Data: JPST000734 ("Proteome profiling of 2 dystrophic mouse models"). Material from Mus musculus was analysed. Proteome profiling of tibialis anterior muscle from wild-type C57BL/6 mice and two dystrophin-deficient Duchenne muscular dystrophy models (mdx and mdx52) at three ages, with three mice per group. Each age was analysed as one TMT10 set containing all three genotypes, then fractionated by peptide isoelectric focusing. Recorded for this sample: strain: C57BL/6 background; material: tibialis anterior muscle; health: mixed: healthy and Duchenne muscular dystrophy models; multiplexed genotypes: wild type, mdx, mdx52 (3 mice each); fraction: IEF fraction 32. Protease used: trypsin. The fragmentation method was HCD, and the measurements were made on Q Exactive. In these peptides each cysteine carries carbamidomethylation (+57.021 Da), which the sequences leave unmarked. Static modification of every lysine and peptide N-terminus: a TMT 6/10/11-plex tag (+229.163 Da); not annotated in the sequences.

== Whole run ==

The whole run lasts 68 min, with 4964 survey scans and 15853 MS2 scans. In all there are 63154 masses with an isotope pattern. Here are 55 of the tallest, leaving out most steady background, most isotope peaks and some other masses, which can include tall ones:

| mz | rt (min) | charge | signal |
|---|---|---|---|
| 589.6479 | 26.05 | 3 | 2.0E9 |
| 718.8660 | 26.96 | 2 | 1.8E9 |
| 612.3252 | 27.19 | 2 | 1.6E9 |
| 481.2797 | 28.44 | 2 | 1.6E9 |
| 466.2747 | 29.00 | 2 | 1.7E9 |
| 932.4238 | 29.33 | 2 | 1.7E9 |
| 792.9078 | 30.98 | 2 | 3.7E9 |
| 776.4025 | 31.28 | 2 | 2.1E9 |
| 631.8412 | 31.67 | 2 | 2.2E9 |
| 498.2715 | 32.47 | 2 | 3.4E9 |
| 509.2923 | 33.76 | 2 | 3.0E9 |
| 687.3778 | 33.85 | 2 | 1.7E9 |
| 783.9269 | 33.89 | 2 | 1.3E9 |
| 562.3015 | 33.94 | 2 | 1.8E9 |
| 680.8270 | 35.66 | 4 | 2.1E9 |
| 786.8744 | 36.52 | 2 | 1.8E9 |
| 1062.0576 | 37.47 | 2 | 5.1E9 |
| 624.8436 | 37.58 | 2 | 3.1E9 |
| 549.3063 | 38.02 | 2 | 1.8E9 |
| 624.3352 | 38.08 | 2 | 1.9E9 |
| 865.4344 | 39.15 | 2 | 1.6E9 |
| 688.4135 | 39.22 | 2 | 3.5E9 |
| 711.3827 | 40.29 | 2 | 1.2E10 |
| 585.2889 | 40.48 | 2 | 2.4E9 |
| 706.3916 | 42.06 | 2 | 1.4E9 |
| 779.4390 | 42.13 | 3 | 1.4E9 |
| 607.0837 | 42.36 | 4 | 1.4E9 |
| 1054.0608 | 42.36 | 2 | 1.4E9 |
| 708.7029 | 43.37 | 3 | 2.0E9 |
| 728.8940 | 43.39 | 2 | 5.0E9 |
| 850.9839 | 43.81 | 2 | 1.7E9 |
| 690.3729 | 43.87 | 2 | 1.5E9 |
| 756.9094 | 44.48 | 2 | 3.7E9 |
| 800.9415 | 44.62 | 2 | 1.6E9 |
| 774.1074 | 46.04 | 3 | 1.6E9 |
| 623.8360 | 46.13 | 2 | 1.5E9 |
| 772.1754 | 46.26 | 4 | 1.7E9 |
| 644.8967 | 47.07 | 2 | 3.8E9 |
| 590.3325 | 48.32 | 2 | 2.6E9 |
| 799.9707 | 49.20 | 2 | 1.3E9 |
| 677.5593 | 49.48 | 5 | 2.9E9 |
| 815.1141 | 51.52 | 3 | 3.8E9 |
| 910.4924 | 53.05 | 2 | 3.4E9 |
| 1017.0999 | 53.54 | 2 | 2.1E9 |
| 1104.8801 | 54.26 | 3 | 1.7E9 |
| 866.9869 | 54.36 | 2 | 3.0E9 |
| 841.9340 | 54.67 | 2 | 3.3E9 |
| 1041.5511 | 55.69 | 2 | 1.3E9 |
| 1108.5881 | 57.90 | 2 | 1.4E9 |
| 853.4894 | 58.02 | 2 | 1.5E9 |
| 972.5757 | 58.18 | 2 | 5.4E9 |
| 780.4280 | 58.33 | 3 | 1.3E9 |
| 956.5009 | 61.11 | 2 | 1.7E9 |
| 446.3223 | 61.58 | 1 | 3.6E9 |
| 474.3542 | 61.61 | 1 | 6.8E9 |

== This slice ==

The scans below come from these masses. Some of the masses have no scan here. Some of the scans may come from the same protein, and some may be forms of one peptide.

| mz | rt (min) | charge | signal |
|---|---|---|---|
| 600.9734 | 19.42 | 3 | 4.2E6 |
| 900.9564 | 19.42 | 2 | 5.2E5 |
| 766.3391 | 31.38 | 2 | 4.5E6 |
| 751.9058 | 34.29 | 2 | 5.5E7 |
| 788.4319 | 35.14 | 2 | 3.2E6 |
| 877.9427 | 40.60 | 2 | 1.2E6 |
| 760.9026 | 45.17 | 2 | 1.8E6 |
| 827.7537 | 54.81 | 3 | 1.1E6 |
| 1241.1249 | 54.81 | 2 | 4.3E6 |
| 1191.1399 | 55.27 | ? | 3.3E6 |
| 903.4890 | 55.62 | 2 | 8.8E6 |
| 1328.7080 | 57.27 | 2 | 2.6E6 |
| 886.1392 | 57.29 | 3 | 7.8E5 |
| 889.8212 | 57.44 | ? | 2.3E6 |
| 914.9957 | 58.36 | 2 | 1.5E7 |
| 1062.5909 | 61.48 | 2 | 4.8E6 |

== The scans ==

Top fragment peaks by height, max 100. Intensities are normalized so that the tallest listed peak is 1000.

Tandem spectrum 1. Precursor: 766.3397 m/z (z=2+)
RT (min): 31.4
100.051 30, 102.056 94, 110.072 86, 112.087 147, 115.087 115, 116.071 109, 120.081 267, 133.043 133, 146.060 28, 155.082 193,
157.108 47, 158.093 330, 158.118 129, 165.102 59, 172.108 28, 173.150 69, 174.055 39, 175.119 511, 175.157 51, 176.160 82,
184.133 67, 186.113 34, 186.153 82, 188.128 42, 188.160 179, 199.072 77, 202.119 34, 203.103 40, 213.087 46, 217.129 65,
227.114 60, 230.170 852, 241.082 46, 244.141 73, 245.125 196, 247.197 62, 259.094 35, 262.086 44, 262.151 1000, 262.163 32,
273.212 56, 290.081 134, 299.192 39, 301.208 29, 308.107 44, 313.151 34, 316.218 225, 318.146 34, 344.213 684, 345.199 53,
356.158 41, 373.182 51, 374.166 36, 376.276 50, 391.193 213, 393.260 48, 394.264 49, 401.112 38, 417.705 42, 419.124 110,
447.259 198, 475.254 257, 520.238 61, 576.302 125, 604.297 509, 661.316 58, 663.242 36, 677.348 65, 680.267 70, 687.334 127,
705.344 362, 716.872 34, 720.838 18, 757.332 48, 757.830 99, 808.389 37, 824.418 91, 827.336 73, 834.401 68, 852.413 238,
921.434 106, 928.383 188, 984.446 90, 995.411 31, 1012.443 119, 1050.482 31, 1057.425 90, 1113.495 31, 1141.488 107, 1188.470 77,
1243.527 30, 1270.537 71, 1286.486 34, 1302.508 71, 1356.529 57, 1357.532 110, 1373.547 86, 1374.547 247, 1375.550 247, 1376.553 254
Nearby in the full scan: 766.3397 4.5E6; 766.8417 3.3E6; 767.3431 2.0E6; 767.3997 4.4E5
Fragment ions:
102.056  immonium E
112.087  immonium R-NH3
120.081  immonium F
133.043  immonium C(cam)
157.108  y1-H2O
158.093  y1-NH3
175.119  y1
230.170  whole tag
241.082  internal EE-H2O
244.141  y2-H2O
245.125  y2-NH3
259.094  internal EE
262.086  internal CE-CO
262.151  y2
290.081  internal CE
308.107  internal FC
316.218  a1
344.213  b1
373.182  y3-H2O
374.166  y3-NH3
391.193  y3
401.112  internal CEE-H2O
419.124  internal CEE
447.259  a2
475.254  b2
520.238  y4
576.302  a3
604.297  b3
663.242  y5-NH3
677.348  a4
680.267  y5
687.334  b4-H2O
705.344  b4
757.332  prec-H2O^2+
757.830  prec-NH3^2+
824.418  a5
827.336  y6
834.401  b5-H2O
852.413  b5
928.383  y7
984.446  a6
995.411  b6-NH3
1012.443  b6
1057.425  y8
1113.495  a7
1141.488  b7
1188.470  y9
1270.537  b8
Peptide call: NMETFCEESR
Match confidence: very high, 99%
From: Leucine--tRNA ligase, cytoplasmic (Lars1, Q8BMJ2)

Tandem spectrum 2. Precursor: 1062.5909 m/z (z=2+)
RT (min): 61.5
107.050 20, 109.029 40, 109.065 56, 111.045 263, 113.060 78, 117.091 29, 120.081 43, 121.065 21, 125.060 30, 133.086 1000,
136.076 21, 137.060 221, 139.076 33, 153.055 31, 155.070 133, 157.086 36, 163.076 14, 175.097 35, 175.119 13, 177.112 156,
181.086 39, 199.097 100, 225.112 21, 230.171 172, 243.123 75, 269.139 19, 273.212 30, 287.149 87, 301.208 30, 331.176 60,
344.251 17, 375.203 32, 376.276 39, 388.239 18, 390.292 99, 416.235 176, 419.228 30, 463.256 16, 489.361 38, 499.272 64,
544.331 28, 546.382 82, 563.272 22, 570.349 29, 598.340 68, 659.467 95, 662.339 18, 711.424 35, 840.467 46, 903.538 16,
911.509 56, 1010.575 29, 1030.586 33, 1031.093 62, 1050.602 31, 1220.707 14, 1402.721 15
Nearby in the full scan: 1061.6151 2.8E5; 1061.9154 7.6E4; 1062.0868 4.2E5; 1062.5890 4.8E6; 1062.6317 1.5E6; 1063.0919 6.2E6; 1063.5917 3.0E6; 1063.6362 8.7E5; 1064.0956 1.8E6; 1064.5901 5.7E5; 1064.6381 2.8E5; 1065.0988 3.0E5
Fragment ions: none
Peptide call: unidentified

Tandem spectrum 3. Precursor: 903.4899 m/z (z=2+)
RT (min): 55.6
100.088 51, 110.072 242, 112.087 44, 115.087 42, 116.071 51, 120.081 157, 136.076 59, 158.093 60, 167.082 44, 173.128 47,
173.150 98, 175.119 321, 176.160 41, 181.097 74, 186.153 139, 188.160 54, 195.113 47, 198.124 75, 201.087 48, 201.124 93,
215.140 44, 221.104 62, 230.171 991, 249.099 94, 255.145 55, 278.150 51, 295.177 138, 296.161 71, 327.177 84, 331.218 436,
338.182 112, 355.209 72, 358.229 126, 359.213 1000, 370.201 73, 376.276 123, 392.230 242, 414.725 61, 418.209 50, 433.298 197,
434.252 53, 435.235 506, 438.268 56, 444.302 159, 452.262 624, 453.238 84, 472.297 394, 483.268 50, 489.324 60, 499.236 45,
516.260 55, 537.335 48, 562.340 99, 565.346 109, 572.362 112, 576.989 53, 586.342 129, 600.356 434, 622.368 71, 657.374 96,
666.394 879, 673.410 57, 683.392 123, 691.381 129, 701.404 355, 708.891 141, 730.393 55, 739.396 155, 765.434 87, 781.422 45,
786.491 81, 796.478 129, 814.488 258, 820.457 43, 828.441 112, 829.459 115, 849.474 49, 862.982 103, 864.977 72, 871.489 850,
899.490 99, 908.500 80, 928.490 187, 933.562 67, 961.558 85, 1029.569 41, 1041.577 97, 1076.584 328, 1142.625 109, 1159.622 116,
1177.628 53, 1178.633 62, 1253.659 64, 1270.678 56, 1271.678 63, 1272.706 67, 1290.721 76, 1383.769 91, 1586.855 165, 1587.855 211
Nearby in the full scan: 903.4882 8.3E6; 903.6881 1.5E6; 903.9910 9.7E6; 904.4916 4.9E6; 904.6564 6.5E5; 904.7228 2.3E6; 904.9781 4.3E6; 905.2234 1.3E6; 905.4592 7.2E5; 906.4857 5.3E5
Fragment ions:
112.087  immonium R-NH3
120.081  immonium F
158.093  y1-NH3
175.119  y1
230.171  whole tag
331.218  a1
355.209  y3-CH4SO
359.213  b1
444.302  a2
452.262  y4-CH4SO
472.297  b2
499.236  y4-NH3
516.260  y4
565.346  y5-CH4SO
572.362  a3
600.356  b3
666.394  y6-CH4SO
673.410  a4
683.392  b4-H2O
701.404  b4
730.393  y6
781.422  y7-CH4SO
786.491  a5
796.478  b5-H2O
814.488  b5
871.489  prec-CH4SO^2+
928.490  y8-CH4SO
933.562  a6
961.558  b6
1041.577  y9-CH4SO
1076.584  b7
1142.625  y10-CH4SO
1159.622  b8-H2O
1177.628  b8
1178.633  b8 isotope
1270.678  y11-CH4SO
1271.678  y11-CH4SO isotope
1272.706  b9-H2O
1290.721  b9
1383.769  y12-CH4SO
Peptide call: ELQTIFDTLPPM[Oxidation]R
Match confidence: very high, 99%
From: Dystrophin (Dmd, P11531)
Probable co-eluting peptide: QIDQEKSELQASLEEAEASLEHEEGK/4 at m/z 904.48, with y1 376.276, y2 433.298, y3 562.340, b3 586.342, y4 691.381, y5 828.441

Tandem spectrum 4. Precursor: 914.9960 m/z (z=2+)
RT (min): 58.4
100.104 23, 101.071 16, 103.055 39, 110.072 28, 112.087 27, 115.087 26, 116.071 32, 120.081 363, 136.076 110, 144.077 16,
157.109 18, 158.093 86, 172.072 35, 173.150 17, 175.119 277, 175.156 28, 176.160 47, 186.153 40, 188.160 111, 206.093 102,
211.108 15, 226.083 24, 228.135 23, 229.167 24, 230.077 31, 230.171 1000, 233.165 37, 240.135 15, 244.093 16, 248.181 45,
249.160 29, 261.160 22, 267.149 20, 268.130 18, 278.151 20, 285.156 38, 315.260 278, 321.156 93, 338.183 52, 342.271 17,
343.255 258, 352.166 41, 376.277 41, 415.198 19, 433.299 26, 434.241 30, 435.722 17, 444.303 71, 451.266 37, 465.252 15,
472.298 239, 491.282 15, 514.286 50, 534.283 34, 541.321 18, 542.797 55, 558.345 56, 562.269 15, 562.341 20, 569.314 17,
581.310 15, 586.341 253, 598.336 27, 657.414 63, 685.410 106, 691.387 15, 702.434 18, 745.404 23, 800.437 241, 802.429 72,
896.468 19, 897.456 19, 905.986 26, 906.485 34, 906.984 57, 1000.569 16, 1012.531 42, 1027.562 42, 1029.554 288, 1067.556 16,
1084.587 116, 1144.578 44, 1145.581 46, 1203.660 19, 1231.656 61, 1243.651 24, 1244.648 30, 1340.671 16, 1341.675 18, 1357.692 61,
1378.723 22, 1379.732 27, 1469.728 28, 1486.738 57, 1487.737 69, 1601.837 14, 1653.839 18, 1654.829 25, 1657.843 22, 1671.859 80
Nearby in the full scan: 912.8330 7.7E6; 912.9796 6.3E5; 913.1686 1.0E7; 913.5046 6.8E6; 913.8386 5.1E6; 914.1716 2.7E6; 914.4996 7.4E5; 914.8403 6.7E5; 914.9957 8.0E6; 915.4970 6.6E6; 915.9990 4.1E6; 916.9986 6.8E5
Fragment ions:
112.087  immonium R-NH3
120.081  immonium F
136.076  immonium Y
157.109  y1-H2O
158.093  y1-NH3
175.119  y1
226.083  internal EN-H2O
228.135  internal NL
230.077  internal DN
230.171  whole tag
233.165  internal FI-CO
244.093  internal EN
261.160  internal FI
285.156  internal NLG
315.260  a1
321.156  y2-NH3
338.183  y2
343.255  b1
352.166  internal GFF
434.241  y3-NH3
444.303  a2
451.266  y3
465.252  internal LGFF
472.298  b2
558.345  a3
569.314  b3-NH3
581.310  y4-NH3
586.341  b3
598.336  y4
657.414  a4
685.410  b4
745.404  y5
800.437  b5
802.429  y6
896.468  b6-H2O
897.456  b6-NH3
905.986  prec-H2O^2+
906.485  prec-NH3^2+
906.984  prec-NH3^2+ isotope
1012.531  y8-NH3
1027.562  b7
1029.554  y8
1067.556  b8-NH3
1084.587  b8
1144.578  y9
1145.581  y9 isotope
1203.660  a9
1231.656  b9
1243.651  y10
1244.648  y10 isotope
1340.671  y11-NH3
1341.675  y11-NH3 isotope
1357.692  y11
1378.723  b10
1379.732  b10 isotope
1486.738  y12
1487.737  y12 isotope
Peptide call: IENVDNLGFFIYR
Match confidence: very high, 99%
From: Integral membrane protein 2B (Itm2b, O89051)

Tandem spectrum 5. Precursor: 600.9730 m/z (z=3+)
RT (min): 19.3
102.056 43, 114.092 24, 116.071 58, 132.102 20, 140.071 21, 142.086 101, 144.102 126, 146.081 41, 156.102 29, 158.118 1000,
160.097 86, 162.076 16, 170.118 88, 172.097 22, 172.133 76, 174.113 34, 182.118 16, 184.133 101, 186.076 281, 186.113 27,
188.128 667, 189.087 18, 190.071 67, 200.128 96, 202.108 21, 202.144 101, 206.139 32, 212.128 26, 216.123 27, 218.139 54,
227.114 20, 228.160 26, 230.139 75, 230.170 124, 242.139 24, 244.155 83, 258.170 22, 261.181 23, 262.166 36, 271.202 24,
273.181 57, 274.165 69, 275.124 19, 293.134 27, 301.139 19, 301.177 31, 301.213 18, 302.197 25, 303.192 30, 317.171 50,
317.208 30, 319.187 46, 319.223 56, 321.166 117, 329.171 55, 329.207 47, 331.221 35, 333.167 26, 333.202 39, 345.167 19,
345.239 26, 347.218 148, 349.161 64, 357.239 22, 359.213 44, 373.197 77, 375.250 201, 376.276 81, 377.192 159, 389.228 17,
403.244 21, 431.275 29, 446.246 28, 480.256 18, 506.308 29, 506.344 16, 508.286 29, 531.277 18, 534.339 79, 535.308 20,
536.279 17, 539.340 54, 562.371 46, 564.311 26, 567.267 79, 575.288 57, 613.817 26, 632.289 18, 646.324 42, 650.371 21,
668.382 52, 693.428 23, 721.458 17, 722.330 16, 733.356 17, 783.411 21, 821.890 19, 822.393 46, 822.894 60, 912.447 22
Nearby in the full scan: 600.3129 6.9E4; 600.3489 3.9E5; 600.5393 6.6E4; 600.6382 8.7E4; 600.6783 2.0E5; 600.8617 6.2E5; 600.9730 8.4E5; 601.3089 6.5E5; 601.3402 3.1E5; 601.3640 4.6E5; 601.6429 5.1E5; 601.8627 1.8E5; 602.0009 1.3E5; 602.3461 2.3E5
Fragment ions:
102.056  immonium E
230.170  whole tag
331.221  a1
359.213  b1
376.276  y1
446.246  b2
539.340  y2
567.267  b8^2+
575.288  b3
613.817  y8^2+
646.324  b4
650.371  y3-H2O
668.382  y3
733.356  b5
783.411  y4
912.447  y5
Peptide call: ESEASREDEYK
Match confidence: high, 90%
From: Protein phosphatase 1 regulatory subunit 12A (Ppp1r12a, Q9DBR7)

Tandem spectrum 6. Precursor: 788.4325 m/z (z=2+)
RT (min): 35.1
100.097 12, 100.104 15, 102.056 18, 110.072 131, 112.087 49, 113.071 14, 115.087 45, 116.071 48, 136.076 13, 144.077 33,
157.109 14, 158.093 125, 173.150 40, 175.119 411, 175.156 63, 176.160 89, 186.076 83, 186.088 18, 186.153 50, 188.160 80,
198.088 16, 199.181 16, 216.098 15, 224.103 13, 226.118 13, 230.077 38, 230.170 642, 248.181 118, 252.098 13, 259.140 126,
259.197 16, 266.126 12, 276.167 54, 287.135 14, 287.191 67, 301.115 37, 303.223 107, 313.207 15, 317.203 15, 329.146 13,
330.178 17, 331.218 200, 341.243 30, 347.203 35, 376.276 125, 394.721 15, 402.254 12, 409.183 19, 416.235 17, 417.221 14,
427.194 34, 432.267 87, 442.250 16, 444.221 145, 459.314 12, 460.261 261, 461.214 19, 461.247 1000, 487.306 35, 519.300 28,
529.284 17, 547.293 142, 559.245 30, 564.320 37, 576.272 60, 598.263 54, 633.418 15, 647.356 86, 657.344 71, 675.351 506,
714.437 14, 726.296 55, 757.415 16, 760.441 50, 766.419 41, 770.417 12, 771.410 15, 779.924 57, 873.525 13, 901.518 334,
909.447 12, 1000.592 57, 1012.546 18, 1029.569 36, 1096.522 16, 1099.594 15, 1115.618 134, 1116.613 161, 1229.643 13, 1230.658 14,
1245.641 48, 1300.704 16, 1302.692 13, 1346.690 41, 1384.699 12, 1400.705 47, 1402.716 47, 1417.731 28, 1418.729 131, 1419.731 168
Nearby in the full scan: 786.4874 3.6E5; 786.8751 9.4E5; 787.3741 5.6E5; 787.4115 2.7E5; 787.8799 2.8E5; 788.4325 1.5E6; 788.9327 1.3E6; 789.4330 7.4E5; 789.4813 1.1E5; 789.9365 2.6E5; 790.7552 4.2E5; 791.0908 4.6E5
Fragment ions:
102.056  immonium E
112.087  immonium R-NH3
157.109  y1-H2O
158.093  y1-NH3
175.119  y1
186.088  internal NA
198.088  internal SQ-H2O
216.098  internal SQ
230.077  internal DN
230.170  whole tag
259.140  y2-NH3
276.167  y2
287.135  internal NAT
301.115  internal DNA
303.223  a1
329.146  internal VDN
330.178  y3-NH3
331.218  b1
347.203  y3
394.721  y7^2+
432.267  a2
442.250  b2-H2O
444.221  y4-NH3
460.261  b2
461.247  y4
519.300  a3
529.284  b3-H2O
547.293  b3
559.245  y5-NH3
576.272  y5
647.356  a4
657.344  b4-H2O
675.351  b4
770.417  b5-H2O
771.410  b5-NH3
779.924  prec-NH3^2+
873.525  a6
901.518  b6
1000.592  b7
1012.546  y9-NH3
1029.569  y9
1115.618  b8
1116.613  y10
1229.643  b9
1245.641  y11
1300.704  b10
Peptide call: TESQLIVDNATR
Match confidence: very high, 99%
From: DNA helicase B (Helb, Q6NVF4)

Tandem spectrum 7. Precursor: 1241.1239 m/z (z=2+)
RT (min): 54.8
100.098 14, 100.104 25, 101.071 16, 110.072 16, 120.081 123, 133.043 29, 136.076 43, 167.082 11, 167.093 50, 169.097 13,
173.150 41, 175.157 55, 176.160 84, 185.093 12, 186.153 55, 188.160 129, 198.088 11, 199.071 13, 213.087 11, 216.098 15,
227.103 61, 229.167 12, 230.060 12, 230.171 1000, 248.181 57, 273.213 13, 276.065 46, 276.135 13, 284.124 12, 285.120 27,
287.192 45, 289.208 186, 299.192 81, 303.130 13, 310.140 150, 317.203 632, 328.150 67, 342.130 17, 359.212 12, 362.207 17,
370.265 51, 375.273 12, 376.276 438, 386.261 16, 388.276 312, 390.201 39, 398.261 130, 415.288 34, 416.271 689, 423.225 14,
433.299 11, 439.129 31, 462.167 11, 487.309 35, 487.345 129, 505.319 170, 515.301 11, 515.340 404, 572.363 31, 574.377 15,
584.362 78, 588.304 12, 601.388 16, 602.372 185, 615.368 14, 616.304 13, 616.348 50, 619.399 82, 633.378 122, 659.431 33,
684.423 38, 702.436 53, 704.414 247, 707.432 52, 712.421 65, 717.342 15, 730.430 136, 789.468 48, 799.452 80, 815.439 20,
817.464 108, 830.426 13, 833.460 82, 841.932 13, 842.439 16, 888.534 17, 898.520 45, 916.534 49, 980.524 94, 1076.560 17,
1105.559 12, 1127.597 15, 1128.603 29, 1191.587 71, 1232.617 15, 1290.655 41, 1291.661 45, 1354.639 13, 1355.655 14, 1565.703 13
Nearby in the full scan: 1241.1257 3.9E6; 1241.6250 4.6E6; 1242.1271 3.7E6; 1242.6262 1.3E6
Fragment ions:
101.071  immonium Q
120.081  immonium F
133.043  immonium C(cam)
136.076  immonium Y
198.088  internal SQ-H2O
216.098  internal SQ
230.171  whole tag
276.065  internal CD
285.120  internal SQS-H2O
289.208  a1
303.130  internal SQS
317.203  b1
376.276  y1
388.276  a2
398.261  b2-H2O
416.271  b2
439.129  internal CDY
462.167  internal SVCD
487.309  y2-H2O
487.345  a3
505.319  y2
515.340  b3
574.377  a4
584.362  b4-H2O
602.372  b4
615.368  y3-H2O
616.348  y3-NH3
633.378  y3
702.436  a5
704.414  y4
712.421  b5-H2O
730.430  b5
789.468  a6
799.452  b6-H2O
817.464  b6
833.460  y5
888.534  a7
898.520  b7-H2O
916.534  b7
980.524  y6
1076.560  b8
1127.597  y7
1191.587  b9
1232.617  prec-NH3^2+
1290.655  y8
1291.661  y8 isotope
1565.703  y10
Peptide call: SVVSQSVCDYFFEAQEK
Match confidence: very high, 99%
From: AP-3 complex subunit mu-1 (Ap3m1, Q9JKC8)

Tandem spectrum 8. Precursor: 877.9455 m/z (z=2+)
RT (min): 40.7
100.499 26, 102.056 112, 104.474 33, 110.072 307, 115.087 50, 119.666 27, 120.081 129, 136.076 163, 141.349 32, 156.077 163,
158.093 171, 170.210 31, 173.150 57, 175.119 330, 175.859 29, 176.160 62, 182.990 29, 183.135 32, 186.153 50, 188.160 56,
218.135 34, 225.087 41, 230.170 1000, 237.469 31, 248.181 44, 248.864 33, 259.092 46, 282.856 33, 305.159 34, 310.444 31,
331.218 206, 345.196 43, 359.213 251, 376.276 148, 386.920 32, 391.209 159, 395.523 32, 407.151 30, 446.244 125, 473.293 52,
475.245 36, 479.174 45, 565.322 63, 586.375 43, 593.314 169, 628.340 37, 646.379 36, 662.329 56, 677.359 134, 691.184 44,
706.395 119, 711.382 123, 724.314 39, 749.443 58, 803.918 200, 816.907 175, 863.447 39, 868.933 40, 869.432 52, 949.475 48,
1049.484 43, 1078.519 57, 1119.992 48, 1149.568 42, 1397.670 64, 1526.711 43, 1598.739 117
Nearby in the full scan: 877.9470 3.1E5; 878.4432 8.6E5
Fragment ions:
102.056  immonium E
120.081  immonium F
158.093  y1-NH3
175.119  y1
230.170  whole tag
331.218  a1
359.213  b1
446.244  b2
565.322  a3
593.314  b3
677.359  y7
706.395  b4
868.933  prec-H2O^2+
869.432  prec-NH3^2+
949.475  b6
1049.484  y10
1078.519  b7
1149.568  b8
Peptide call: ESFLNEEAVSASSR
Match confidence: very high, 99%
From: tRNA (cytosine(72)-C(5))-methyltransferase NSUN6 (Nsun6, Q7TS68)

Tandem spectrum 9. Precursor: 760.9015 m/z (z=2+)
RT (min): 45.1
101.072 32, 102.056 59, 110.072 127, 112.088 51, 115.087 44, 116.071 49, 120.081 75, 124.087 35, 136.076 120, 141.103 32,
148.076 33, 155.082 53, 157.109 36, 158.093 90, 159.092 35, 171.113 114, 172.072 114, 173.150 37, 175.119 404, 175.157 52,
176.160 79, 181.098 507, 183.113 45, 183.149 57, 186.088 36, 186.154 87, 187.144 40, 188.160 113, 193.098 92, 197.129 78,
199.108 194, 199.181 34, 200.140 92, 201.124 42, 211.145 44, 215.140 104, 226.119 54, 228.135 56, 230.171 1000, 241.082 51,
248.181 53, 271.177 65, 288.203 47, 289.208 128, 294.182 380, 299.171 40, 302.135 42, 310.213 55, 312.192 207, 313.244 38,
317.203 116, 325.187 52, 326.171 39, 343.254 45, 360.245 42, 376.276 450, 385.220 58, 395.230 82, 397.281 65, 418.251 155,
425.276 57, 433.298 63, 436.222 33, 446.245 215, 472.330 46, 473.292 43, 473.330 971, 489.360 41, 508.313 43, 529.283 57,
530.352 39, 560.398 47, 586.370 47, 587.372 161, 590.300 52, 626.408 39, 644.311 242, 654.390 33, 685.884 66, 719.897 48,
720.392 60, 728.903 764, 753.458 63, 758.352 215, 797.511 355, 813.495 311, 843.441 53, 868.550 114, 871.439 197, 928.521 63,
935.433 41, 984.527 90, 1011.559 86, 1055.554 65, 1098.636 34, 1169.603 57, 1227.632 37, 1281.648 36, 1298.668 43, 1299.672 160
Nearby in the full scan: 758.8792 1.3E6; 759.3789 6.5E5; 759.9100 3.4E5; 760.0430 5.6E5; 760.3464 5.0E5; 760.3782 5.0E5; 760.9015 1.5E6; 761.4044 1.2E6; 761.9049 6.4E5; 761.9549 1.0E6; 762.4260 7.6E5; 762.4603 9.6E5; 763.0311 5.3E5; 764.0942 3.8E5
Fragment ions:
102.056  immonium E
112.088  immonium R-NH3
157.109  y1-H2O
158.093  y1-NH3
175.119  y1
230.171  whole tag
271.177  y2-NH3
288.203  y2
289.208  a1
317.203  b1
385.220  y3-NH3
418.251  a2
446.245  b2
529.283  y9-H2O^2+
586.370  y5
644.311  b4-CH4SO
728.903  prec-CH4SO^2+
758.352  b5-CH4SO
813.495  y7
871.439  b6-CH4SO
928.521  y8
935.433  b6
984.527  b7-CH4SO
1011.559  y9-CH4SO
1055.554  b8-CH4SO
1169.603  b9-CH4SO
Peptide call: SEM[Oxidation]DNILANLR
Match confidence: very high, 99%
From: Trifunctional enzyme subunit alpha, mitochondrial (Hadha, Q8BMS1)

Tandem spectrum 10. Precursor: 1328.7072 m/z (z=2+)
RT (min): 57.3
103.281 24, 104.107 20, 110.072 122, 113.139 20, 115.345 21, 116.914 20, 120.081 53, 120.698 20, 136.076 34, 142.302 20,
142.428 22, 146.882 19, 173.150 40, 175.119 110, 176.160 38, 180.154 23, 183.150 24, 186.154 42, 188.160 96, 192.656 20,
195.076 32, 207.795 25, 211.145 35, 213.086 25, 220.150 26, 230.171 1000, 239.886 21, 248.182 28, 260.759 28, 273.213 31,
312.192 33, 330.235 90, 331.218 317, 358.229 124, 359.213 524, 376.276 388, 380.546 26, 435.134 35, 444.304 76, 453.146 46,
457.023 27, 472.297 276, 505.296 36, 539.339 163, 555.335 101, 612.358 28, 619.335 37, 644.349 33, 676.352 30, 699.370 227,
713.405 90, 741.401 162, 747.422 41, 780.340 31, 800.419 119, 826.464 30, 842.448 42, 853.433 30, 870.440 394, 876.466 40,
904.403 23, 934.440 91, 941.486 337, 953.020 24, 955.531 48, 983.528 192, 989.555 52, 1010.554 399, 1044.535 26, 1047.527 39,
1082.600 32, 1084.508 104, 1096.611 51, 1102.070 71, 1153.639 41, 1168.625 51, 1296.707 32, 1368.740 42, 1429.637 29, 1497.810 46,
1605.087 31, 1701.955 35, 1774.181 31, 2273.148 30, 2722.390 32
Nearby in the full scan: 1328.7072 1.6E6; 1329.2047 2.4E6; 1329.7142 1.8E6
Fragment ions:
136.076  immonium Y
230.171  whole tag
312.192  internal PLT
331.218  a1
359.213  b1
376.276  y1
444.304  a2
472.297  b2
539.339  y2
555.335  b3-CH4SO
612.358  b4-CH4SO
619.335  b3
676.352  b4
699.370  y3
741.401  b5-CH4SO
800.419  y4
870.440  b6-CH4SO
934.440  b6
983.528  b7-CH4SO
1010.554  y6
1047.527  b7
1096.611  b8-CH4SO
1153.639  b9-CH4SO
1168.625  y8
1296.707  prec-CH4SO^2+
1368.740  y10
Peptide call: ELM[Oxidation]GEEILGASLSAPLTCYK
Match confidence: very high, 99%
From: Leucine--tRNA ligase, cytoplasmic (Lars1, Q8BMJ2)

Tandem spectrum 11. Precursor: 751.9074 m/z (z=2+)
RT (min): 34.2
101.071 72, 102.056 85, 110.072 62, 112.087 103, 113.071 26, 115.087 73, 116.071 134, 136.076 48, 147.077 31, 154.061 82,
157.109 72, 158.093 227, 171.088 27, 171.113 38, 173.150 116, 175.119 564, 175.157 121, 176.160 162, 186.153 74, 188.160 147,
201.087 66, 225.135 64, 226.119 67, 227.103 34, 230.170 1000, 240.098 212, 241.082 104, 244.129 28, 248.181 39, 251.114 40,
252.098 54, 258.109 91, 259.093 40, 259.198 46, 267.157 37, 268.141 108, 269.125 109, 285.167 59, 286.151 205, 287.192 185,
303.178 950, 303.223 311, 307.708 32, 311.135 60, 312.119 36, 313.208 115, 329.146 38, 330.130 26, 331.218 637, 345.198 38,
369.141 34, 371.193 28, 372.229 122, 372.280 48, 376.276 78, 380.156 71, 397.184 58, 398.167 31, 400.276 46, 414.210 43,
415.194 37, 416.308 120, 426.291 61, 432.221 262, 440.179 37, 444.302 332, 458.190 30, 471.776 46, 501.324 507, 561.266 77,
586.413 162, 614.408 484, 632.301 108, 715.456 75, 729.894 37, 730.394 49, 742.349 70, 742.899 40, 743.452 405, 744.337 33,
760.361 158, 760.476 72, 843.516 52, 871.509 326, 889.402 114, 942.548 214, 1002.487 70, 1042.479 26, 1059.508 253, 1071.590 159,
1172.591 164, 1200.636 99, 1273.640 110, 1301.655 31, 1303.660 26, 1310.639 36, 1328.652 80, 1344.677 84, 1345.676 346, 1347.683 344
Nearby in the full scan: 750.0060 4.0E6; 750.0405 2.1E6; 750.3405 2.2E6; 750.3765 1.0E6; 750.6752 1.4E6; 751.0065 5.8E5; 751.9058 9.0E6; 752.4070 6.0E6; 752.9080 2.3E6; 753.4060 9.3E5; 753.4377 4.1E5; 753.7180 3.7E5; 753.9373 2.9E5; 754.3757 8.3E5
Fragment ions:
101.071  immonium Q
102.056  immonium E
112.087  immonium R-NH3
157.109  y1-H2O
158.093  y1-NH3
171.113  internal LG
175.119  y1
201.087  internal AE
230.170  whole tag
240.098  internal EQ-H2O
241.082  internal EE-H2O
258.109  internal EQ
259.093  internal EE
285.167  y2-H2O
286.151  y2-NH3
303.178  y2
303.223  a1
311.135  internal EQA-H2O
312.119  internal AEE-H2O
329.146  internal EQA
330.130  internal AEE
331.218  b1
371.193  internal LEQ
414.210  y3-H2O
415.194  y3-NH3
416.308  a2
426.291  b2-H2O
432.221  y3
444.302  b2
458.190  internal EQAE
501.324  b3
561.266  y4
586.413  a4
614.408  b4
632.301  y5
715.456  a5
742.349  y6-H2O
742.899  prec-H2O^2+
743.452  b5
760.361  y6
843.516  a6
871.509  b6
889.402  y7
942.548  b7
1002.487  y8
1042.479  y9-NH3
1059.508  y9
1071.590  b8
1172.591  y10
1200.636  b9
Peptide call: TLGLEQAEEQR
Match confidence: very high, 99%
From: Kelch-like protein 40 (Klhl40, Q9D783)

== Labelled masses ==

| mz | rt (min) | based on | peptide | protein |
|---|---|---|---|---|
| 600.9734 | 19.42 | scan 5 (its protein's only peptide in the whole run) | ESEASREDEYK | Ppp1r12a (rests on one peptide) |
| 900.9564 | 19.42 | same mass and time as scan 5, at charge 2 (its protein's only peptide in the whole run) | ESEASREDEYK | Ppp1r12a (rests on one peptide) |
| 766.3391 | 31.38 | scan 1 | NMETFCEESR | Lars1 |
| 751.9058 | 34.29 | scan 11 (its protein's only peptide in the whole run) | TLGLEQAEEQR | Klhl40 (rests on one peptide) |
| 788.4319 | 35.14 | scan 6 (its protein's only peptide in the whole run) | TESQLIVDNATR | Helb (rests on one peptide) |
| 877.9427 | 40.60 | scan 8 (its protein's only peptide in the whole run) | ESFLNEEAVSASSR | Nsun6 (rests on one peptide) |
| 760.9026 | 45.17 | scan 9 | SEM[Oxidation]DNILANLR | Hadha |
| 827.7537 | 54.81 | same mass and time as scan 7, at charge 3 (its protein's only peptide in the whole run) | SVVSQSVCDYFFEAQEK | Ap3m1 (rests on one peptide) |
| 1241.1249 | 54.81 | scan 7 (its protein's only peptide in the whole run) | SVVSQSVCDYFFEAQEK | Ap3m1 (rests on one peptide) |
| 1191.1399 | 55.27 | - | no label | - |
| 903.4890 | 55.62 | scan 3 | ELQTIFDTLPPM[Oxidation]R | Dmd |
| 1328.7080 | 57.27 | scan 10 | ELM[Oxidation]GEEILGASLSAPLTCYK | Lars1 |
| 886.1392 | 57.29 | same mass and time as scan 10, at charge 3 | ELM[Oxidation]GEEILGASLSAPLTCYK | Lars1 |
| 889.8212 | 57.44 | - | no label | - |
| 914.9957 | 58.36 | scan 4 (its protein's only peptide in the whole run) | IENVDNLGFFIYR | Itm2b (rests on one peptide) |
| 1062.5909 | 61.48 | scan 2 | no label | - |

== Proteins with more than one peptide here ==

- Scans 1 and 10: 2 peptides of Leucine--tRNA ligase, cytoplasmic (Lars1, Q8BMJ2). These scans cover residues 353-372 and 551-560 of its 1178 residues.